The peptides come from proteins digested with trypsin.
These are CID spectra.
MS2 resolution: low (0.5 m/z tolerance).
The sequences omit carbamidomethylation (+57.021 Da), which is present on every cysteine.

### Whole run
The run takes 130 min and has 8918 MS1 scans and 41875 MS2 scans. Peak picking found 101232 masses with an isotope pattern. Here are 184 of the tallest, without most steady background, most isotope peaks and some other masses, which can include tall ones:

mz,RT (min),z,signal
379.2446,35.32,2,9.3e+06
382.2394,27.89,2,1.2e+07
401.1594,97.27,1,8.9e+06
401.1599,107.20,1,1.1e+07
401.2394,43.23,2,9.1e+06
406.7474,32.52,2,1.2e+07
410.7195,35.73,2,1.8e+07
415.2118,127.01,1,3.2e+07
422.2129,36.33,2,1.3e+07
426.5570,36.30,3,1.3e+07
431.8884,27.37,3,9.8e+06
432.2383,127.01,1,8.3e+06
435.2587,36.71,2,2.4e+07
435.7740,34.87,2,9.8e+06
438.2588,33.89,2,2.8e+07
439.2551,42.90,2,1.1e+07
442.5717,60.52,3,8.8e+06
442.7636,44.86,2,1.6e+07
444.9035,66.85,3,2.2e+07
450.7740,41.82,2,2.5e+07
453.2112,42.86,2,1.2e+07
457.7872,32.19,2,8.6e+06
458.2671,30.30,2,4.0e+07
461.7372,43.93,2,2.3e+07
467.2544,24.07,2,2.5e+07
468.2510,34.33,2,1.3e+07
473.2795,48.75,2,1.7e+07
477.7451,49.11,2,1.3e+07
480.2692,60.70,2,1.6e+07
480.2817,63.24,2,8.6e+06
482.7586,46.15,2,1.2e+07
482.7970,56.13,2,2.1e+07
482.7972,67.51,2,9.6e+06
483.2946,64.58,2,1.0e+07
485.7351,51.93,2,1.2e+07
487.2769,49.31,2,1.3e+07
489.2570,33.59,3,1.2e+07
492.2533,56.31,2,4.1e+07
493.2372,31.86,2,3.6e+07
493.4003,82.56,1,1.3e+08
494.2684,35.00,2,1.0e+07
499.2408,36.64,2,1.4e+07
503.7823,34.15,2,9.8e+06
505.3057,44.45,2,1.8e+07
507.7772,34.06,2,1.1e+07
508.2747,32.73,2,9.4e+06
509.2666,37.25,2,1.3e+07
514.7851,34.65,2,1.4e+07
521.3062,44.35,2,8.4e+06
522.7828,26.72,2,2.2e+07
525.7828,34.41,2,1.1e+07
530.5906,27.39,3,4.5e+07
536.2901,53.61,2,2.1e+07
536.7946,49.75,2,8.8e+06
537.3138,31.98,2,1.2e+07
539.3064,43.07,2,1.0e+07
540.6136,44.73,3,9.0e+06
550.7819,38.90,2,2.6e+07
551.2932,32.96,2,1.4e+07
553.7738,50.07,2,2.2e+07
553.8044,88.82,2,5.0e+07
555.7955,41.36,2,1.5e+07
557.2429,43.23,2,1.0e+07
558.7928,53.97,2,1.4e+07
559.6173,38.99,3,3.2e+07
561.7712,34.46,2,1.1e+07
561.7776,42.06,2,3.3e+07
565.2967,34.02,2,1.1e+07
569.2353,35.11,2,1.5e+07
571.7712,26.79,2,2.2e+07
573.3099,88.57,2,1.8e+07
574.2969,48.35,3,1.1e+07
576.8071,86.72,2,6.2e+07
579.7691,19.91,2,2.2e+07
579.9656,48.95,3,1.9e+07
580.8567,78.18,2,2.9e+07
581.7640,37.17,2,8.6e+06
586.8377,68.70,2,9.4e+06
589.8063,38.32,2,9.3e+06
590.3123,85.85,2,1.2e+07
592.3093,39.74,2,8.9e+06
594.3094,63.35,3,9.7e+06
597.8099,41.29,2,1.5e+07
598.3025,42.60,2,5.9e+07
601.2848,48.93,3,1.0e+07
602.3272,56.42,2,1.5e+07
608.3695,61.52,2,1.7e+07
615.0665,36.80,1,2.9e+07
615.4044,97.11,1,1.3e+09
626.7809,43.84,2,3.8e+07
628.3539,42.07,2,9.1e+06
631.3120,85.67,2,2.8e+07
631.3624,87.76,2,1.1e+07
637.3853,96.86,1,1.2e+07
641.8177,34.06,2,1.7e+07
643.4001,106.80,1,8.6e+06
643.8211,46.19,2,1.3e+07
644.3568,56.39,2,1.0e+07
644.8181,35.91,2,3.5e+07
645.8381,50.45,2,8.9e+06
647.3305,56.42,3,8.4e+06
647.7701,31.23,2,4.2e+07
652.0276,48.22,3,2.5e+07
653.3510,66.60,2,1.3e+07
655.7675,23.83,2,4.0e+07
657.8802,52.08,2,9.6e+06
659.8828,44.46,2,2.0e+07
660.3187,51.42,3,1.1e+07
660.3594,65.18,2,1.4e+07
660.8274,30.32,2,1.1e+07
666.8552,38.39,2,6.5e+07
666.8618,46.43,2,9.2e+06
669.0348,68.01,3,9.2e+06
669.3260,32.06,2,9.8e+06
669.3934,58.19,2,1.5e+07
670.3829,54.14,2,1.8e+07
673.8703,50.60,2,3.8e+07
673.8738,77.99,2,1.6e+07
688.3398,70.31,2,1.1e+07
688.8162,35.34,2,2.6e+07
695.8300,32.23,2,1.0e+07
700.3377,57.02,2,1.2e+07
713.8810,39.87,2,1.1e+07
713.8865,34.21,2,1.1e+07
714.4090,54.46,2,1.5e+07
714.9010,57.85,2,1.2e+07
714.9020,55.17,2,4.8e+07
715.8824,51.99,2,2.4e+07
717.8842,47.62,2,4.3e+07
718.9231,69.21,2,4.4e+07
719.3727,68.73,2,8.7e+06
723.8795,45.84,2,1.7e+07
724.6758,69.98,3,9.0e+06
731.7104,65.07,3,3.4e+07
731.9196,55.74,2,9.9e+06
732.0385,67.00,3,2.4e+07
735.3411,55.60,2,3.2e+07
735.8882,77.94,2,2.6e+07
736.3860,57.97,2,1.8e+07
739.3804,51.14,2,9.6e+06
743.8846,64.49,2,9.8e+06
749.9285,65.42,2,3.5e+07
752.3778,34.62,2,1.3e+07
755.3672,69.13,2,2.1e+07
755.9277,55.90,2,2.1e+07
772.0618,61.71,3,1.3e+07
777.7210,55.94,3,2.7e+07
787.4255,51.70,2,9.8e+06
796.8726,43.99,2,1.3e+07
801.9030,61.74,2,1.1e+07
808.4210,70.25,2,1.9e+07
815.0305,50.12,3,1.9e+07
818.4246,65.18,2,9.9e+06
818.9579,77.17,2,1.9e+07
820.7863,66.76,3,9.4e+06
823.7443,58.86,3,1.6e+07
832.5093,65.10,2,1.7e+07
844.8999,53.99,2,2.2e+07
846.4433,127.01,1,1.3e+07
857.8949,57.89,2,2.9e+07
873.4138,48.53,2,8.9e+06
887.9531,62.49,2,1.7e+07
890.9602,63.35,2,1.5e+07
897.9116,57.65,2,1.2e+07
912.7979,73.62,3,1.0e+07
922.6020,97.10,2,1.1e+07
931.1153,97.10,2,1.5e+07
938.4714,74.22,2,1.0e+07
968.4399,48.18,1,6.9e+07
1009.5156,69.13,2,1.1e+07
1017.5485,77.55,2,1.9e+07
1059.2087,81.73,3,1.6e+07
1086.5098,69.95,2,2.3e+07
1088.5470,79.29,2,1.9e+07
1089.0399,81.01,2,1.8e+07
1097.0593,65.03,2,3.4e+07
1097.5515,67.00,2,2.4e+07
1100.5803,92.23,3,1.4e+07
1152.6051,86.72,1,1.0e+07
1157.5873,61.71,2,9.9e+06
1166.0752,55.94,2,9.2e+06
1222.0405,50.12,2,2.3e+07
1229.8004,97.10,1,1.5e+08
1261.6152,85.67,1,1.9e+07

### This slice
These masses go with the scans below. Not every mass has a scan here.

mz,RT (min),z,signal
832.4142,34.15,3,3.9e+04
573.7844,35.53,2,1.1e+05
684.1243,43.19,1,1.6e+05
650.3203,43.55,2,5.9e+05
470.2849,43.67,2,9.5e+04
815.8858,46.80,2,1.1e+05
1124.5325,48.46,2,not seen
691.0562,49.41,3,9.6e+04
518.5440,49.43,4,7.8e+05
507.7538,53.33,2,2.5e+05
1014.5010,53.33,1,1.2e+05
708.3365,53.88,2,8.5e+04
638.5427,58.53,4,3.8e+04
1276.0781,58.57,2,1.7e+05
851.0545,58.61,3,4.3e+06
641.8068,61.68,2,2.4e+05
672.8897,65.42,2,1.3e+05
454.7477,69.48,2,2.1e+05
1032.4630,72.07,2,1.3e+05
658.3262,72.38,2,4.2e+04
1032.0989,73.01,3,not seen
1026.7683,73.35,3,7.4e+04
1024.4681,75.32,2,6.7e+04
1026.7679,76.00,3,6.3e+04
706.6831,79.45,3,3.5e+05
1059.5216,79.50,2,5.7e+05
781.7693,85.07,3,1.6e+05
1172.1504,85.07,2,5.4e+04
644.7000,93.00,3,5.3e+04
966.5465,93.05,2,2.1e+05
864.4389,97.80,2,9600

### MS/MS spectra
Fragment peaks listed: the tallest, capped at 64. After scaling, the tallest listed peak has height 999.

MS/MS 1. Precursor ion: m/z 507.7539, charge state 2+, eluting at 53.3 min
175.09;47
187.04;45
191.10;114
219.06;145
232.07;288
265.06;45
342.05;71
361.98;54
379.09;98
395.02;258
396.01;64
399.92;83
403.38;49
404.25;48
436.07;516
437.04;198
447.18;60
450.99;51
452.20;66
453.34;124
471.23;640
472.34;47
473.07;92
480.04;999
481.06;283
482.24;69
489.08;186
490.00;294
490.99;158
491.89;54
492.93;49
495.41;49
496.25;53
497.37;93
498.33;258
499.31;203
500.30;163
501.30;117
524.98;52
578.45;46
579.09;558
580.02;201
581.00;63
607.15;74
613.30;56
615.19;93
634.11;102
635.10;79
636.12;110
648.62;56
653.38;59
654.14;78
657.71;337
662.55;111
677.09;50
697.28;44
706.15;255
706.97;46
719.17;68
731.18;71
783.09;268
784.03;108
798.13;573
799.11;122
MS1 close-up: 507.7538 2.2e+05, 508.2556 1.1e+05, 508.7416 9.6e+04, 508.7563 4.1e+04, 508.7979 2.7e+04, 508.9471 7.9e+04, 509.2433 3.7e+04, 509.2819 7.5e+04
Marked peaks:
* 175.09 = y1 +R
* 232.07 = y2 +G
* 379.09 = y3 +F
* 436.07 = y4 +G
* 677.09 = y7 +GIA
* 395.02 = b4
* 579.09 = b6 +IA
* 636.12 = b7 +G
* 783.09 = b8 +F
* 361.98 = y3-NH3
* 191.10 = b2-H2O
* 490.00 = b5-H2O or y5-NH3
* 396.01 = b4+i
* 437.04 = y4+i
* 580.02 = b6+i
* 784.03 = b8+i
Shortlist: {"(-17.03)-QPEGIAGFGR": 0.99}

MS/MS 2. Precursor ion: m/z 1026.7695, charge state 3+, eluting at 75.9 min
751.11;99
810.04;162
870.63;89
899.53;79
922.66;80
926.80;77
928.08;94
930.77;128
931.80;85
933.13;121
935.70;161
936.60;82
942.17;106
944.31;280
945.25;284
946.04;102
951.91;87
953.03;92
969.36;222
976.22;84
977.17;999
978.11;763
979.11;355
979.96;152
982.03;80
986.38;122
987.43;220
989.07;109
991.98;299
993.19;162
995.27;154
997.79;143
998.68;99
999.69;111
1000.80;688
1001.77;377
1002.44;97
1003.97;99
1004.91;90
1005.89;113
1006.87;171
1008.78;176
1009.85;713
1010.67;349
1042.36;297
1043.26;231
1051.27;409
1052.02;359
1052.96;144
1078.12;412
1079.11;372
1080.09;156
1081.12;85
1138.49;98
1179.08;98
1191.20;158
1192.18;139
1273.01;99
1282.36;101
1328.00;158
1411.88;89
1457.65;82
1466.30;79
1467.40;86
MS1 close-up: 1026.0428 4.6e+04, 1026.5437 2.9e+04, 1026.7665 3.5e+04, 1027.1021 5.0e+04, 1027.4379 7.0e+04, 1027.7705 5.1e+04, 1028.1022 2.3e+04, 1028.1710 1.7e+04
Marked peaks:
* 751.11 = y6
* 977.17 = y8 +PE
* 1078.12 = y9 +T
* 1273.01 = y21(2+)
* 1282.36 = b10
* 870.63 = b14(2+)
* 944.31 = b15(2+) +F
* 1000.80 = b16(2+) +L
* 1051.27 = b17(2+) +T
* 1042.36 = b17-H2O(2+)
* 1191.20 = y10 or y20(2+)
* 978.11 = y8+i
Shortlist: {"M(+15.99)SLWYEHMGMLDDDFLTPESEECVK": 0.65, "MSLWYEHM(+15.99)GMLDDDFLTPESEECVK": 0.15, "MSLWYEHMGM(+15.99)LDDDFLTPESEECVK": 0.05}
Too few site-determining ions to place the modification firmly.

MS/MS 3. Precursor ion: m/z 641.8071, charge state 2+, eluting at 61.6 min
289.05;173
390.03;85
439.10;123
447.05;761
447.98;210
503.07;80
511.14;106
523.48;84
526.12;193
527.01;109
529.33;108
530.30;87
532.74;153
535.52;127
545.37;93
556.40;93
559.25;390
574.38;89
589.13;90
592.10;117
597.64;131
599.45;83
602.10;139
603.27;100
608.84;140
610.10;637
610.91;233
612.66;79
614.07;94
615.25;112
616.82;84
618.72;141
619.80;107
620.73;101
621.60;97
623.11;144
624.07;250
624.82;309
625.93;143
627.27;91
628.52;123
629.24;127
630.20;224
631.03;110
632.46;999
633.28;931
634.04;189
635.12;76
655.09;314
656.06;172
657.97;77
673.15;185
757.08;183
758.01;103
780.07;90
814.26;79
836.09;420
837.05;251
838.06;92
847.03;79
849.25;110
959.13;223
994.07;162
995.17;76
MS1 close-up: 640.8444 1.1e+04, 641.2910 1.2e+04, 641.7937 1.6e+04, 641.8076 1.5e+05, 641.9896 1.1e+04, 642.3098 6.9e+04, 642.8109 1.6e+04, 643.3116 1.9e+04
Marked peaks:
* 289.05 = y2 +NR
* 390.03 = y3 +T
* 447.05 = y4 +G
* 610.10 = y5 +Y
* 757.08 = y6 +F
* 959.13 = y8 +DS
* 439.10 = b4
* 526.12 = b5 +S
* 673.15 = b6 +F
* 836.09 = b7 +Y
* 655.09 = b6-H2O
* 632.46 = p-H2O(2+)
* 447.98 = y4+i
* 610.91 = y5+i
* 656.06 = b6-H2O+i
* 758.01 = y6+i
* 837.05 = b7+i
Shortlist: {"(-17.03)-QLVDSFYGTNR": 0.99}

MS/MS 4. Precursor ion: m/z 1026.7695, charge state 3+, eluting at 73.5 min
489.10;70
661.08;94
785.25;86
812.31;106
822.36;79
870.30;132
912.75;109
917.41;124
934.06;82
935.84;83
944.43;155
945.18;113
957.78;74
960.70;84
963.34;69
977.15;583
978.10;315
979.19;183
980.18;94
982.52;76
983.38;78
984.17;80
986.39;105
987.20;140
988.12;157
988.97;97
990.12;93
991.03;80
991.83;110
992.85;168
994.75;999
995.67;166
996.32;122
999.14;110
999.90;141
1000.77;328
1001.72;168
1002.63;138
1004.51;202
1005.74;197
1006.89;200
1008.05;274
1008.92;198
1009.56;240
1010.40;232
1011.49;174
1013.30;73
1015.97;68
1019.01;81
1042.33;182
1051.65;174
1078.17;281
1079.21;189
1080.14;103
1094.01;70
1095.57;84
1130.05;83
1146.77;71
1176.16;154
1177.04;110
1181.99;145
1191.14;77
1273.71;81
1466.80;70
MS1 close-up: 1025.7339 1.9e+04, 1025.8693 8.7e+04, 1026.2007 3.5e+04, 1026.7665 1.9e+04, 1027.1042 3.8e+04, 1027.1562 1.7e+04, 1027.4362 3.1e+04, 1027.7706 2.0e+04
Marked peaks:
* 977.15 = y8
* 489.10 = y8(2+)
* 785.25 = y13(2+)
* 992.85 = y17(2+)
* 963.34 = b7
* 944.43 = b15(2+)
* 1000.77 = b16(2+) +L
* 1051.65 = b17(2+) +T
* 978.10 = y8+i
Shortlist: {"M(+15.99)SLWYEHMGMLDDDFLTPESEECVK": 0.75, "MSLWYEHM(+15.99)GMLDDDFLTPESEECVK": 0.10, "other": 0.15}
Too few site-determining ions to place the modification firmly.

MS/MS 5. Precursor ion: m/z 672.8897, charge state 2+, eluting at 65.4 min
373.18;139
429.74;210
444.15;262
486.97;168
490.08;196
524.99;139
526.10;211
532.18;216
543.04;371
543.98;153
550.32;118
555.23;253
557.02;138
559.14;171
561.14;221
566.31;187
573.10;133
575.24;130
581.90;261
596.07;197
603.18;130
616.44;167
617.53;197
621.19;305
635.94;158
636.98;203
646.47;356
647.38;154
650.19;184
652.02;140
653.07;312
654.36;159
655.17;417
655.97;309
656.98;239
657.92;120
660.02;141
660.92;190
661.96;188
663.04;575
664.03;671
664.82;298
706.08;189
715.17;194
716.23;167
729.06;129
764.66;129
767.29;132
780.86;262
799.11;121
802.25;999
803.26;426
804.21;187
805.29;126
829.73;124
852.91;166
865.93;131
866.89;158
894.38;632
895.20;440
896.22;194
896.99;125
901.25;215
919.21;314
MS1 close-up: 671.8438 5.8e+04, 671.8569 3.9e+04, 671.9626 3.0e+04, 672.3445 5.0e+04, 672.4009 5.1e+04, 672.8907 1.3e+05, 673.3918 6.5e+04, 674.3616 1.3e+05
Marked peaks:
* 373.18 = y3 +LLK
* 557.02 = y5 +LA
* 715.17 = y7 +SA
* 802.25 = y8 +S
* 543.04 = b5
* 524.99 = b5-H2O
* 526.10 = b5-NH3
* 444.15 = y4 or b4
* 901.25 = b9 or y9
* 664.03 = p-H2O(2+)
* 543.98 = b5+i
* 803.26 = y8+i
Shortlist: {"ISENVSSALALLK": 0.95}

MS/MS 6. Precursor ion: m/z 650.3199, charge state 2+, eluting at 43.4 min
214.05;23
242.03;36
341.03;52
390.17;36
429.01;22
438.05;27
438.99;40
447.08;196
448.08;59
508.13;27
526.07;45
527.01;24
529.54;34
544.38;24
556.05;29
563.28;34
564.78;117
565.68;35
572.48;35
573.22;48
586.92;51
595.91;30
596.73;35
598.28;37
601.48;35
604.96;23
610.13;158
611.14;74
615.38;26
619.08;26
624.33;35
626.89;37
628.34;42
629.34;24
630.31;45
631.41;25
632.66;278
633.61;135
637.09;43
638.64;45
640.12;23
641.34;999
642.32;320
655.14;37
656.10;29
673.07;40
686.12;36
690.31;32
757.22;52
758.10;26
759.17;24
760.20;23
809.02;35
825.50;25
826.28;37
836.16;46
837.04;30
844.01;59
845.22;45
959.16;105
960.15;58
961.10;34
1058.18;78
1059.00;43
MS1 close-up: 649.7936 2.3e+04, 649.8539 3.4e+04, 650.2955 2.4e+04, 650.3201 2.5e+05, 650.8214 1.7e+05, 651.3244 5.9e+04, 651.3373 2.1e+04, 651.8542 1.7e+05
Relative to scan 3, this peptide measures about 17.03 Da heavier. The peaks in common include that scan's y3, y4, y5, y6 and y8. Shifted by that mass: scan 3's b6 to 690.31.
Marked peaks:
* 390.17 = y3 +TNR
* 447.08 = y4 +G
* 610.13 = y5 +Y
* 757.22 = y6 +F
* 959.16 = y8 +DS
* 242.03 = b2 +QL
* 341.03 = b3 +V
* 690.31 = b6 +DSF
* 429.01 = y4-H2O
* 826.28 = y7-H2O
* 438.05 = b4-H2O
* 438.99 = b4-NH3
* 526.07 = b5-NH3
* 673.07 = b6-NH3
* 836.16 = b7-NH3
* 214.05 = a2
* 641.34 = p-H2O(2+)
* 448.08 = y4+i
* 611.14 = y5+i
* 758.10 = y6+i
* 837.04 = b7-NH3+i
* 960.15 = y8+i
Shortlist: {"QLVDSFYGTNR": 0.99}

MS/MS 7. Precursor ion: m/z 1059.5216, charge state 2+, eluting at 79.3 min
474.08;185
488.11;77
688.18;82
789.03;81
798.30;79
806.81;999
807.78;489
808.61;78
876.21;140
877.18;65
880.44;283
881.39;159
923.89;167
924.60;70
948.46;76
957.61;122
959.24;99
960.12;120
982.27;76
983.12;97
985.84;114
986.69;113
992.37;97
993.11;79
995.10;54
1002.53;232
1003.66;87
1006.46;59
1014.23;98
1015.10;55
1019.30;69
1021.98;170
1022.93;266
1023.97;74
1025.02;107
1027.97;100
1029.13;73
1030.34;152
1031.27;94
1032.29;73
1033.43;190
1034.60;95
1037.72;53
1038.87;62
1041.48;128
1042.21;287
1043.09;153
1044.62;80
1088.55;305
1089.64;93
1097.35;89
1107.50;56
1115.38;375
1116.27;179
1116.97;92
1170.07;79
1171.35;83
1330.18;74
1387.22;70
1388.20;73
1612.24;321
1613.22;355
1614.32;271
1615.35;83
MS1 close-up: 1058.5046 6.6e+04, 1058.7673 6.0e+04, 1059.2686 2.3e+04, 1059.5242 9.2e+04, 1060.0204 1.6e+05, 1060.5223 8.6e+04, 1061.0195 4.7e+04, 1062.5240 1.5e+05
Marked peaks:
* 474.08 = y4
* 688.18 = y6 +TI
* 876.21 = y8 +ST
* 806.81 = y14(2+)
* 880.44 = y15(2+) +F
* 923.89 = y16(2+) +S
* 959.24 = y17(2+) +A
* 948.46 = b9
* 1006.46 = y9-NH3
* 488.11 = b5-H2O
* 877.18 = y8+i
Shortlist: {"SLASFPQGCFFSTTIGELR": 0.99}

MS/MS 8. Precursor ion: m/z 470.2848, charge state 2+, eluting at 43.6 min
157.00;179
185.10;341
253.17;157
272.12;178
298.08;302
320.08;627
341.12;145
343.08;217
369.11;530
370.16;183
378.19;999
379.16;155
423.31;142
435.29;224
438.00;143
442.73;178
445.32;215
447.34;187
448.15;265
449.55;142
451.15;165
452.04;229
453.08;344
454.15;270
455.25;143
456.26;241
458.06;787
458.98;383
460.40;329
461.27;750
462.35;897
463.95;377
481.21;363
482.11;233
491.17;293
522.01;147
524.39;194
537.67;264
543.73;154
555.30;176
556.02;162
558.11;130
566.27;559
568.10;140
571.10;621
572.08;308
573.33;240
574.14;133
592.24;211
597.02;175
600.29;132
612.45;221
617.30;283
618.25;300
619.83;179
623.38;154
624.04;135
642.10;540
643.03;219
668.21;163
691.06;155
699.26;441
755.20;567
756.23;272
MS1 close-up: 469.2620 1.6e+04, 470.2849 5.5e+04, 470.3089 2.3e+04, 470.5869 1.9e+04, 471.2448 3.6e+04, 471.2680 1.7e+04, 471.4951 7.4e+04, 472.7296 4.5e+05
Marked peaks:
* 272.12 = y2 +PR
* 343.08 = y3 +A
* 458.06 = y4 +D
* 571.10 = y5 +L
* 642.10 = y6 +A
* 755.20 = y7 +I
* 378.19 = y7(2+)
* 185.10 = b2 +IA
* 298.08 = b3 +I
* 369.11 = b4 +A
* 597.02 = b6 +LD
* 668.21 = b7 +A
* 157.00 = a2 or y1-H2O
* 461.27 = p-H2O(2+)
* 370.16 = b4+i
* 572.08 = y5+i
* 643.03 = y6+i
* 756.23 = y7+i
Shortlist: {"IAIALDAPR": 0.99}

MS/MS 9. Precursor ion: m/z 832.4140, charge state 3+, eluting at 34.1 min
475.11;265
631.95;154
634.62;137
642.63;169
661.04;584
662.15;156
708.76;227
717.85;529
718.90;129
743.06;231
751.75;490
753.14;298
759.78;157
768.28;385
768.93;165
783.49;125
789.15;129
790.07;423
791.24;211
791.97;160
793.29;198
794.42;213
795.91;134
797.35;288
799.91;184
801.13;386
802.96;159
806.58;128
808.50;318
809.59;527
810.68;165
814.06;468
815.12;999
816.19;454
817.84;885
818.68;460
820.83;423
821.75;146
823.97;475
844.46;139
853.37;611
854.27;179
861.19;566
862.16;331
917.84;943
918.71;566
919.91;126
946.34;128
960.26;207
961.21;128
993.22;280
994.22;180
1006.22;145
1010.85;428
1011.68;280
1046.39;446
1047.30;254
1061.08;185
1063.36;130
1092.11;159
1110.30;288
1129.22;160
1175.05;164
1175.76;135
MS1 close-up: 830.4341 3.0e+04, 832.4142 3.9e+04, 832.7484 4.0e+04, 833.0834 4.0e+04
Marked peaks:
* 475.11 = y4
* 661.04 = y6 +GE
* 790.07 = y7 +E
* 861.19 = y8 +A
* 960.26 = y9 +V
* 751.75 = y15(2+)
* 801.13 = y16(2+) +V
* 993.22 = b9
* 631.95 = b12(2+) +PTA
* 717.85 = b14(2+) +TA
* 768.28 = b15(2+) +T
* 817.84 = b16(2+) +V
* 853.37 = b17(2+) +A
* 917.84 = b18(2+) +E
* 946.34 = b19(2+) +G
* 1010.85 = b20(2+) +E
* 1046.39 = b21(2+) +A
* 1110.30 = b22(2+) +Q
* 708.76 = b14-H2O(2+)
* 1175.05 = b23(2+) or y23-H2O(2+)
* 662.15 = y6+i
* 791.24 = y7+i
* 862.16 = y8+i
* 961.21 = y9+i
* 994.22 = b9+i
Shortlist: {"KAEAEHEVVPTATATVAEGEAQEK": 0.99}

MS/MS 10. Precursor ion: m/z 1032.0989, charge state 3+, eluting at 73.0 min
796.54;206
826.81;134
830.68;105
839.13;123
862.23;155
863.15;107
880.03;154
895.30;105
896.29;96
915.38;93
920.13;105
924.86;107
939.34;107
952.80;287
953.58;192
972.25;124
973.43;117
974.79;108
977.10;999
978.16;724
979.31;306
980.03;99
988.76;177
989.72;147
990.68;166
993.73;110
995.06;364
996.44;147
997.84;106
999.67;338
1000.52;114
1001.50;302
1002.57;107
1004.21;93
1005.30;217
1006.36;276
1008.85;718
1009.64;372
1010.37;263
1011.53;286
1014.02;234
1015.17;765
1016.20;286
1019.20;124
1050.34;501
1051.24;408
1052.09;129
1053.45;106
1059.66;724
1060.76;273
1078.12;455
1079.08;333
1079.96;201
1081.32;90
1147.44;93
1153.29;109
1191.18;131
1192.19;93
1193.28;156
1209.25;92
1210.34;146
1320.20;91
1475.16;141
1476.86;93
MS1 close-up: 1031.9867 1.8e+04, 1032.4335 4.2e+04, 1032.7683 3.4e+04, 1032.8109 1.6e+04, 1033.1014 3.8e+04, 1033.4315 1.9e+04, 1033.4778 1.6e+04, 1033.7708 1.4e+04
Marked peaks:
* 1008.85 = b16(2+)
* 1059.66 = b17(2+) +T
Shortlist: {"M(+15.99)SLWYEHMGM(+15.99)LDDDFLTPESEECVK": 0.35, "MSLWYEHM(+15.99)GM(+15.99)LDDDFLTPESEECVK": 0.30, "M(+15.99)SLWYEHM(+15.99)GMLDDDFLTPESEECVK": 0.25}
Too few site-determining ions to place the modification firmly.

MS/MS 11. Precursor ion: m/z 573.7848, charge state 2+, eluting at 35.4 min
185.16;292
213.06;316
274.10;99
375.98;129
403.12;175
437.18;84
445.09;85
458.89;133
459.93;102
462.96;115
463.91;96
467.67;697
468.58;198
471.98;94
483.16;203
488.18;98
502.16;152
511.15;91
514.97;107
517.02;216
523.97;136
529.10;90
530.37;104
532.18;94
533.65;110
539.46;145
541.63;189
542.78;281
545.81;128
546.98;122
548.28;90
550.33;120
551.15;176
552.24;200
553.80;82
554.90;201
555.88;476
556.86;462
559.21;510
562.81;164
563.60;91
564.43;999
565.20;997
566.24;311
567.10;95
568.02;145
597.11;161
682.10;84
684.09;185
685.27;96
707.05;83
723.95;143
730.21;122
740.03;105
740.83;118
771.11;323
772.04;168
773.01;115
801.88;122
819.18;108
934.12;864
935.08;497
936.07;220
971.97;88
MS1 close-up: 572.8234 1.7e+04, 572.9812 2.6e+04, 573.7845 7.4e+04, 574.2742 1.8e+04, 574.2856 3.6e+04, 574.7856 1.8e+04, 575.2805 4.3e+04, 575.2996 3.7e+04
Marked peaks:
* 274.10 = y2 +VR
* 437.18 = y3 +Y
* 597.11 = y4 +C
* 684.09 = y5 +S
* 771.11 = y6 +S
* 934.12 = y7 +Y
* 467.67 = y7(2+)
* 213.06 = b2 +VL
* 375.98 = b3 +Y
* 462.96 = b4 +S
* 445.09 = b4-H2O
* 532.18 = b5-H2O
* 564.43 = p-H2O(2+)
* 685.27 = y5+i
* 772.04 = y6+i
* 935.08 = y7+i
Shortlist: {"VLYSSCYVR": 0.99}

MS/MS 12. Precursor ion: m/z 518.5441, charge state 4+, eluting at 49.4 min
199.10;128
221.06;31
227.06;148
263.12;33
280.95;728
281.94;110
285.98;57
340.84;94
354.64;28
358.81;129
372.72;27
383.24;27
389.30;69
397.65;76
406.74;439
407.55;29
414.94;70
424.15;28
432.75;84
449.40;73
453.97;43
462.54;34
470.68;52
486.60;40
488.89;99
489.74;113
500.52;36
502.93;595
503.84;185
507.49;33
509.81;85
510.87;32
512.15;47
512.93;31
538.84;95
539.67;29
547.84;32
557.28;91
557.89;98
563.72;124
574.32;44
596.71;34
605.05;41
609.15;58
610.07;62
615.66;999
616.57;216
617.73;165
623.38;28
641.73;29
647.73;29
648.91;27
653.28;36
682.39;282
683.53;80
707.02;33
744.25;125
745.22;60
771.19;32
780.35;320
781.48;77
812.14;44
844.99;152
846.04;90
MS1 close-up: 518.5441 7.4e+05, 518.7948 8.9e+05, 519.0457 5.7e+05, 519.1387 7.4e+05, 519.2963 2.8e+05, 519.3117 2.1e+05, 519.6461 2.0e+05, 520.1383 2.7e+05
Marked peaks:
* 432.75 = y9(2+)
* 574.32 = y12(2+) +AVL
* 682.39 = y14(2+) +ES
* 780.35 = y16(2+) +PV
* 844.99 = y17(2+) +E
* 563.72 = y17(3+)
* 615.66 = y19(3+) +GV
* 227.06 = b2 +LI
* 383.24 = b4 +GV
* 199.10 = a2
* 538.84 = y11(2+) or b11-H2O(2+)
Shortlist: {"LIGVEPVESAVLSGGKPGPHK": 0.99}

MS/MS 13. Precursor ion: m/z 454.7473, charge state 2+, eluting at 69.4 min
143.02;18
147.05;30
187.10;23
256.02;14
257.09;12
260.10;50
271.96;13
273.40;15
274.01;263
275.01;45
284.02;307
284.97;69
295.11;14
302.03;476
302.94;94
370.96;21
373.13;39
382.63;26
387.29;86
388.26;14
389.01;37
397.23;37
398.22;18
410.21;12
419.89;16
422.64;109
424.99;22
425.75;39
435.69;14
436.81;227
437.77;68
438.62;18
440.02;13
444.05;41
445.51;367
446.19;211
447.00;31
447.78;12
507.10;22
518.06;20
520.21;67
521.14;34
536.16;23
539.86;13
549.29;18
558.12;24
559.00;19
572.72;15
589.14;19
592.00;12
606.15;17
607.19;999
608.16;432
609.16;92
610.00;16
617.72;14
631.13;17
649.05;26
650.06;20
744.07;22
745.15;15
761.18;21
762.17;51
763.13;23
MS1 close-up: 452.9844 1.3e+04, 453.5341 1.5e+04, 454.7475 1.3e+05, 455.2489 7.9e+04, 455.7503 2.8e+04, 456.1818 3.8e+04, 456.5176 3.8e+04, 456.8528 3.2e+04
Marked peaks:
* 147.05 = y1 +K
* 260.10 = y2 +L
* 373.13 = y3 +I
* 520.21 = y4 +F
* 607.19 = y5 +S
* 397.23 = y6(2+) +W
* 302.03 = b2 +DW
* 389.01 = b3 +S
* 536.16 = b4 +F
* 649.05 = b5 +I
* 762.17 = b6 +L
* 284.02 = b2-H2O
* 370.96 = b3-H2O
* 518.06 = b4-H2O
* 274.01 = a2
* 445.51 = p-H2O(2+)
* 608.16 = y5+i
* 763.13 = b6+i
Shortlist: {"DWSFILK": 0.90}

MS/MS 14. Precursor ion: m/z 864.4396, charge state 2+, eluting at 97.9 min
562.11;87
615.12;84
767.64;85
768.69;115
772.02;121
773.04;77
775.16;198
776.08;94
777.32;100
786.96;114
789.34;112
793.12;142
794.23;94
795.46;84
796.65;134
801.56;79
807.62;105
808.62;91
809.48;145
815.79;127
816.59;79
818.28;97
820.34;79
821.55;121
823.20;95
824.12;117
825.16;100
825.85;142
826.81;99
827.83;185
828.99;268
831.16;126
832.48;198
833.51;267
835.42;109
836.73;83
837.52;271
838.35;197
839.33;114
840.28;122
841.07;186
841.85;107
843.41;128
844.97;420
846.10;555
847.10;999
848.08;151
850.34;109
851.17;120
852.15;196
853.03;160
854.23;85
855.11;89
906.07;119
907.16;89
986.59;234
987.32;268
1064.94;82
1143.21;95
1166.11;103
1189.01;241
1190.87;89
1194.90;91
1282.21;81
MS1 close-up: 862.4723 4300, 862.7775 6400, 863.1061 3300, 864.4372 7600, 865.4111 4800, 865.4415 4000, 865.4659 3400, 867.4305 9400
Marked peaks: no assignments
Shortlist: not identified

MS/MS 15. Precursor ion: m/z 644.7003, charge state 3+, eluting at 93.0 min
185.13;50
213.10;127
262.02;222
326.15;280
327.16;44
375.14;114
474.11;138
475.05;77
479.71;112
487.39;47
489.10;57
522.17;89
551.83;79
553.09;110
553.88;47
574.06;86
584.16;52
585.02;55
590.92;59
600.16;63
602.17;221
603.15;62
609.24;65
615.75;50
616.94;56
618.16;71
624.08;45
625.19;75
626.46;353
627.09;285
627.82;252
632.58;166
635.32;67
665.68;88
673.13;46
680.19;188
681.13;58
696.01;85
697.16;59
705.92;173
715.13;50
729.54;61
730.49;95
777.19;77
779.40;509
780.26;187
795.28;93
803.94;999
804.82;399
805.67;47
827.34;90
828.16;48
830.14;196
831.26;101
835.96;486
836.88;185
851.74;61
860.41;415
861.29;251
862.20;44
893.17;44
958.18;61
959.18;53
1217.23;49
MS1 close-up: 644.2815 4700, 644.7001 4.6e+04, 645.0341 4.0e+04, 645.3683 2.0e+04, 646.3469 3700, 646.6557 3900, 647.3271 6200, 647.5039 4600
Marked peaks:
* 262.02 = y2 +DK
* 375.14 = y3 +I
* 474.11 = y4 +V
* 602.17 = y5 +Q
* 479.71 = y8(2+) +QDL
* 553.09 = y9(2+) +F
* 626.46 = y10(2+) +F
* 705.92 = y12(2+) +GT
* 803.94 = y14(2+) +PV
* 860.41 = y15(2+) +I
* 213.10 = b2 +LV
* 326.15 = b3 +I
* 522.17 = b5 +PV
* 680.19 = b7 +GT
* 827.34 = b8 +F
* 551.83 = b10(2+) +FQ
* 609.24 = b11(2+) +D
* 665.68 = b12(2+) +L
* 779.40 = b14(2+) +QV
* 835.96 = b15(2+) +I
* 584.16 = y5-H2O
* 600.16 = b11-H2O(2+)
* 185.13 = a2
* 795.28 = y14-NH3(2+) or y14-H2O(2+)
* 603.15 = y5+i
* 681.13 = b7+i
* 828.16 = b8+i
Shortlist: {"LVIPVGTFFQDLQVIDK": 0.99}

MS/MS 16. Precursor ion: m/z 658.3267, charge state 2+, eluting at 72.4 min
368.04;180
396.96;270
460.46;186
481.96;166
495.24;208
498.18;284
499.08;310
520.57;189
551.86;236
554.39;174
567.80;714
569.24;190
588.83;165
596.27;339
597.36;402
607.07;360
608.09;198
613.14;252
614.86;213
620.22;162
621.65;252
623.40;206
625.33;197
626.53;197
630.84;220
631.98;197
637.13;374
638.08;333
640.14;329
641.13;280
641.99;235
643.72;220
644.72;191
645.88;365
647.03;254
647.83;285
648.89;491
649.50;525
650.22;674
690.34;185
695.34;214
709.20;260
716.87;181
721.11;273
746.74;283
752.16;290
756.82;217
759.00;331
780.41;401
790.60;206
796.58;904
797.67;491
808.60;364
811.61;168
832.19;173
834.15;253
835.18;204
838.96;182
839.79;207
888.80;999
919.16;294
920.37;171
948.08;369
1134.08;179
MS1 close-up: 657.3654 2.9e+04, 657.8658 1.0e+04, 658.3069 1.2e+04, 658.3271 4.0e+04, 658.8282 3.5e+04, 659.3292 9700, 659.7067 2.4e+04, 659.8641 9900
Marked peaks:
* 368.04 = y2 +WY
* 481.96 = y3 +N
* 709.20 = y5 +NL
* 919.16 = y7 +PI
* 396.96 = b4
* 607.07 = b6 +PI
* 721.11 = b7 +N
* 834.15 = b8 +L
* 948.08 = b9 +N
* 649.50 = p-H2O(2+)
Shortlist: {"GPQNPINLNWY": 0.45, "other": 0.55}

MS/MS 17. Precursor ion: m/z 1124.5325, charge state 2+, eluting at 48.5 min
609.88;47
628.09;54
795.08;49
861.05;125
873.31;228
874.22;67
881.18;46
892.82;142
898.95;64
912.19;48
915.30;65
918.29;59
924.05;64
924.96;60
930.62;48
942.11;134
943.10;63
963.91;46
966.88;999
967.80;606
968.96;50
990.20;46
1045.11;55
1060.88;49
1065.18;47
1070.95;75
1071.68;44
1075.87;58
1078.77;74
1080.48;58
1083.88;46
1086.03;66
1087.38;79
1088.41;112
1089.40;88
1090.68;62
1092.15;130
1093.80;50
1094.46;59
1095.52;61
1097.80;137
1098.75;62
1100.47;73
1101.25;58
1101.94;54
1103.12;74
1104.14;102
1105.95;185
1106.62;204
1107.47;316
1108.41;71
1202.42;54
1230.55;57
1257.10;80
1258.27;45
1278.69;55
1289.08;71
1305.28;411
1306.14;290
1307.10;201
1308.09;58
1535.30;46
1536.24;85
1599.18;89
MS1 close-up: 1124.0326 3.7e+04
Marked peaks: no assignments
Shortlist: no reliable match

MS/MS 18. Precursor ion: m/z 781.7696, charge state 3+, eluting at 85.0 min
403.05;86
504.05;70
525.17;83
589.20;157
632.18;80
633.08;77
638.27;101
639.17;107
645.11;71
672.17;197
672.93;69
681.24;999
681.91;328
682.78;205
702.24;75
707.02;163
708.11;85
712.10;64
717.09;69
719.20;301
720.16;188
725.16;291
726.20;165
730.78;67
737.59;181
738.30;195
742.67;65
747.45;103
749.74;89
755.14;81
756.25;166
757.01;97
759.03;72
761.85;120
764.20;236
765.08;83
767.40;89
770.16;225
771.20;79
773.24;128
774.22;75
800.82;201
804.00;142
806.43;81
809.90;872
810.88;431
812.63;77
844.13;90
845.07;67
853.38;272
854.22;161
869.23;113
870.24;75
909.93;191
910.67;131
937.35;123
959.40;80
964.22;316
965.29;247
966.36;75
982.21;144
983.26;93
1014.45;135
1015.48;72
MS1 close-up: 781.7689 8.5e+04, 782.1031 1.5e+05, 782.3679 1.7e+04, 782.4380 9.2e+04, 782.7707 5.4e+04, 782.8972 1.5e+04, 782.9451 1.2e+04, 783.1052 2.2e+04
Marked peaks:
* 403.05 = y3 +DLR
* 504.05 = y4 +T
* 719.20 = y6 +SQ
* 589.20 = y10(2+)
* 681.24 = y12(2+) +PS
* 737.59 = y13(2+) +L
* 809.90 = y15(2+) +GS
* 853.38 = y16(2+) +S
* 909.93 = y17(2+) +L
* 959.40 = y18(2+) +V
* 525.17 = b6
* 638.27 = b7 +L
* 725.16 = b8 +S
* 869.23 = b10 +GS
* 756.25 = b16(2+)
* 764.20 = b9-H2O
* 632.18 = y5 or b14(2+)
* 726.20 = b8+i
* 765.08 = b9-H2O+i
* 870.24 = b10+i
Shortlist: {"AAVALVLSGSLPSPFTISQTDLR": 0.99}

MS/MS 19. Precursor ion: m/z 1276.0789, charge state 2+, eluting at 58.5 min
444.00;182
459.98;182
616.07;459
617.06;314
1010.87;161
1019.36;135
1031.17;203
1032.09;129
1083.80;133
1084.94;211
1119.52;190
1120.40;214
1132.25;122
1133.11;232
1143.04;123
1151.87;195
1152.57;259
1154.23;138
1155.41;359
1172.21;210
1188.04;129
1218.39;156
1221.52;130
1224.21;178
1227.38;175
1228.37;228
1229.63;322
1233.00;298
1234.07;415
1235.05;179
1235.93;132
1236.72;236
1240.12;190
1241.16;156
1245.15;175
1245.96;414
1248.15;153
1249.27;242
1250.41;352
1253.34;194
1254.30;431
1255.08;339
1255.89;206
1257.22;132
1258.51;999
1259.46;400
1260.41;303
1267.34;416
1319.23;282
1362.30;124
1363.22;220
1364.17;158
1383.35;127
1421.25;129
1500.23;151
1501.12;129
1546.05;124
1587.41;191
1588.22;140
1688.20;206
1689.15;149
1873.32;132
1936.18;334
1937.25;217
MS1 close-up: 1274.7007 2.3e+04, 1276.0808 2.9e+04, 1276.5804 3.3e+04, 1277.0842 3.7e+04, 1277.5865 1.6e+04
Marked peaks:
* 444.00 = y4
* 616.07 = y6 +TA
* 1119.52 = y21(2+)
* 1155.41 = y22(2+) +A
* 1267.34 = p-H2O(2+)
Shortlist: {"EIAAFFGQTSHETTGGWDTAPDGR": 0.95}

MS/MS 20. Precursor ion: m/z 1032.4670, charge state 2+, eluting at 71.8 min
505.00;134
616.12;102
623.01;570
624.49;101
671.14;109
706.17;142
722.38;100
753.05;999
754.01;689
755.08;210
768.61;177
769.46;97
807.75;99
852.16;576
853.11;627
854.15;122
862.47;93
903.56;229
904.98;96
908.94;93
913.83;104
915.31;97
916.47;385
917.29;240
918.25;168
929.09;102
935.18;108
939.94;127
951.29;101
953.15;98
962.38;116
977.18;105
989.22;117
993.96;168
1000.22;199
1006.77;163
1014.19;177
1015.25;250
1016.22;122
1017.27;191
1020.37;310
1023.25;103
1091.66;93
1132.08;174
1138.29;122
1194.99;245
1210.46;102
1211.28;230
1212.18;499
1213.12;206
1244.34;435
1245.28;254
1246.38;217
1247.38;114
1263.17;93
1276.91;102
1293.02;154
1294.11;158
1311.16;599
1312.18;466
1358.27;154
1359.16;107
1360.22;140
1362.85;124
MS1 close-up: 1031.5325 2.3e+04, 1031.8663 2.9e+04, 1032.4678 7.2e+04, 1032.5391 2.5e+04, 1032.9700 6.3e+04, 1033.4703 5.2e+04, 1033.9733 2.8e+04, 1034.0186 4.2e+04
Marked peaks:
* 753.05 = y6
* 852.16 = y7 +V
* 951.29 = y8 +V
* 1211.28 = y10 +PY
* 1358.27 = y11 +F
* 706.17 = b6
* 853.11 = b7 +F
* 1212.18 = b10 +PYV
* 1023.25 = p-H2O(2+)
* 854.15 = b7+i
* 1213.12 = b10+i
* 1359.16 = y11+i
Shortlist: {"IM(+15.99)WGSDFPYVVPECGYK": 0.90}

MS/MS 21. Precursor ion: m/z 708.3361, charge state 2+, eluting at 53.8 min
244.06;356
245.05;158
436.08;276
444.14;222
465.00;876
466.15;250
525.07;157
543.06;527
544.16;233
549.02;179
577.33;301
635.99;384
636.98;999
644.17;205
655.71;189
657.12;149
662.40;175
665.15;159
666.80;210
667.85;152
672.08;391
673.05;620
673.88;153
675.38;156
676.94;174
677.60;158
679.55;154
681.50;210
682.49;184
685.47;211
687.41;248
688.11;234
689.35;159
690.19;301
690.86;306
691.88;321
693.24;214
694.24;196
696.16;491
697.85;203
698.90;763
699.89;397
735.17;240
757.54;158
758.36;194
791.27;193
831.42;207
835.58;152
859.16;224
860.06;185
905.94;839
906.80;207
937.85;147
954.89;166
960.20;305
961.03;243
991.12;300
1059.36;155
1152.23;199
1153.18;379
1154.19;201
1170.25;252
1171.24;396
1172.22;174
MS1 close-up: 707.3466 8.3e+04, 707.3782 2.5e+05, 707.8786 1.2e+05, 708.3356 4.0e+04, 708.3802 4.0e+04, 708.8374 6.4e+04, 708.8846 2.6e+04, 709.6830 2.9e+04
Marked peaks:
* 436.08 = y3 +CTR
* 549.02 = y4 +I
* 696.16 = y5 +F
* 859.16 = y6 +Y
* 960.20 = y7 +T
* 1059.36 = y8 +V
* 698.90 = p-H2O(2+)
Shortlist: {"SPGDVTYFICTR": 0.70, "other": 0.30}

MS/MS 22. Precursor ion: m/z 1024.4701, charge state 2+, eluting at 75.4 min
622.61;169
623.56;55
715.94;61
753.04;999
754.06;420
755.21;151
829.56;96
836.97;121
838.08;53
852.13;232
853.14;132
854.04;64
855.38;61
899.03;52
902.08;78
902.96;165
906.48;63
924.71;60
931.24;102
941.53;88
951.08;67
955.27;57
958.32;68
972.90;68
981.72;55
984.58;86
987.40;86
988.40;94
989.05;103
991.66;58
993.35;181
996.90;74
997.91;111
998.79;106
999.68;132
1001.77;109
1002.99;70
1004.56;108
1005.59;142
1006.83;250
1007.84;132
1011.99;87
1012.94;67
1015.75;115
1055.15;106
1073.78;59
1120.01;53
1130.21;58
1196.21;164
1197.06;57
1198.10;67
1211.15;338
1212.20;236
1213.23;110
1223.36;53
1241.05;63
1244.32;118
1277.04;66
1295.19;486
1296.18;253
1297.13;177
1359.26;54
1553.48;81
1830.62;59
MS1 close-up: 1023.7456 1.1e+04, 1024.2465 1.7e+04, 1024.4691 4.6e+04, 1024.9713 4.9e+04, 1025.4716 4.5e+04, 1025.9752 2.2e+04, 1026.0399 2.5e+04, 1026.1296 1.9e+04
Against scan 20, the neutral mass is about 15.99 Da lighter. Shared peaks include that scan's y6, y7, y8 and y10. Moved by the same mass: that scan's b7 to 836.97, b10 to 1196.21.
Marked peaks:
* 753.04 = y6
* 852.13 = y7 +V
* 951.08 = y8 +V
* 1211.15 = y10 +PY
* 902.08 = y15(2+)
* 836.97 = b7
* 1196.21 = b10 +PYV
* 1295.19 = b11 +V
* 754.06 = y6+i
* 838.08 = b7+i
* 853.14 = y7+i
* 1197.06 = b10+i
* 1212.20 = y10+i
* 1296.18 = b11+i
Shortlist: {"IMWGSDFPYVVPECGYK": 0.90}

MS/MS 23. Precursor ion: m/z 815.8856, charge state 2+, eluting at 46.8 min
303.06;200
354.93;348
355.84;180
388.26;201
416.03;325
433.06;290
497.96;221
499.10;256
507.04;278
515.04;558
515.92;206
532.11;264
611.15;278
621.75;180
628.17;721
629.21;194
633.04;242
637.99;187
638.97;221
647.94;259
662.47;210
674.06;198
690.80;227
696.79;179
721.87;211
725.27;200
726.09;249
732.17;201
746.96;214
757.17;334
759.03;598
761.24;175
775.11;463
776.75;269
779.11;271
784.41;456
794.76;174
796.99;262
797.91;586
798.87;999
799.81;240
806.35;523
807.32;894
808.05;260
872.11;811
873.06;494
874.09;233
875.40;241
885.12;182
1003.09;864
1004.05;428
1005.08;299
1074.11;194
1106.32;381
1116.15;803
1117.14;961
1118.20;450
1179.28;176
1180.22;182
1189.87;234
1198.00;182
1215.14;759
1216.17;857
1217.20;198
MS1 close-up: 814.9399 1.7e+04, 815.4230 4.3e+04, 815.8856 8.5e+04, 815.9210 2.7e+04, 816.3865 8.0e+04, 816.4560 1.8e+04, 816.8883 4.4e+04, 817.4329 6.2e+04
Marked peaks:
* 507.04 = y5
* 757.17 = y7 +SY
* 872.11 = y8 +D
* 1003.09 = y9 +M
* 1116.15 = y10 +I
* 1215.14 = y11 +V
* 721.87 = y13(2+) +NI
* 303.06 = b3 +STN
* 416.03 = b4 +I
* 515.04 = b5 +V
* 628.17 = b6 +I
* 759.03 = b7 +M
* 497.96 = b5-NH3
* 611.15 = b6-NH3
* 1106.32 = b10-H2O
* 515.92 = b5+i
* 629.21 = b6+i
* 873.06 = y8+i
* 1004.05 = y9+i
Shortlist: {"STNIVIMDSYSDSAK": 0.99}

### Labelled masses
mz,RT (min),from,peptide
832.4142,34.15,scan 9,KAEAEHEVVPTATATVAEGEAQEK
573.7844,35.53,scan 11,VLYSSCYVR
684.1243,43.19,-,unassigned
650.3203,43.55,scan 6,QLVDSFYGTNR
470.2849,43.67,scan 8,IAIALDAPR
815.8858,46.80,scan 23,STNIVIMDSYSDSAK
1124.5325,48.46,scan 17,unassigned
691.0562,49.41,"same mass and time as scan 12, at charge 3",LIGVEPVESAVLSGGKPGPHK
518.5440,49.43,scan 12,LIGVEPVESAVLSGGKPGPHK
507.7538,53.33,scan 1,(-17.03)-QPEGIAGFGR
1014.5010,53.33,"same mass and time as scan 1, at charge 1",(-17.03)-QPEGIAGFGR
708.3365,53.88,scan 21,SPGDVTYFICTR (uncertain)
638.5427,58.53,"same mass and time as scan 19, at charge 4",EIAAFFGQTSHETTGGWDTAPDGR
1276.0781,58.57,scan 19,EIAAFFGQTSHETTGGWDTAPDGR
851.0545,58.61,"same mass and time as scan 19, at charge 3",EIAAFFGQTSHETTGGWDTAPDGR
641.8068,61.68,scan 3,(-17.03)-QLVDSFYGTNR
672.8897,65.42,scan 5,ISENVSSALALLK
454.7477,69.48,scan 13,DWSFILK
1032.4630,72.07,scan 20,IM(+15.99)WGSDFPYVVPECGYK
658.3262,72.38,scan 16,GPQNPINLNWY (only a guess)
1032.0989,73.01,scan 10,M(+15.99)SLWYEHMGM(+15.99)LDDDFLTPESEECVK (site uncertain)
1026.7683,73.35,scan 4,M(+15.99)SLWYEHMGMLDDDFLTPESEECVK (site uncertain)
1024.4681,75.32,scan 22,IMWGSDFPYVVPECGYK
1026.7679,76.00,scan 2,M(+15.99)SLWYEHMGMLDDDFLTPESEECVK (site uncertain)
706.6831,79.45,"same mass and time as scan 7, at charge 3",SLASFPQGCFFSTTIGELR
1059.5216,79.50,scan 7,SLASFPQGCFFSTTIGELR
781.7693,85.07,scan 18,AAVALVLSGSLPSPFTISQTDLR
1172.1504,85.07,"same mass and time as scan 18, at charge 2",AAVALVLSGSLPSPFTISQTDLR
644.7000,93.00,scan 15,LVIPVGTFFQDLQVIDK
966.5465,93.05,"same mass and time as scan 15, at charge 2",LVIPVGTFFQDLQVIDK
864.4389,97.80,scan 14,unassigned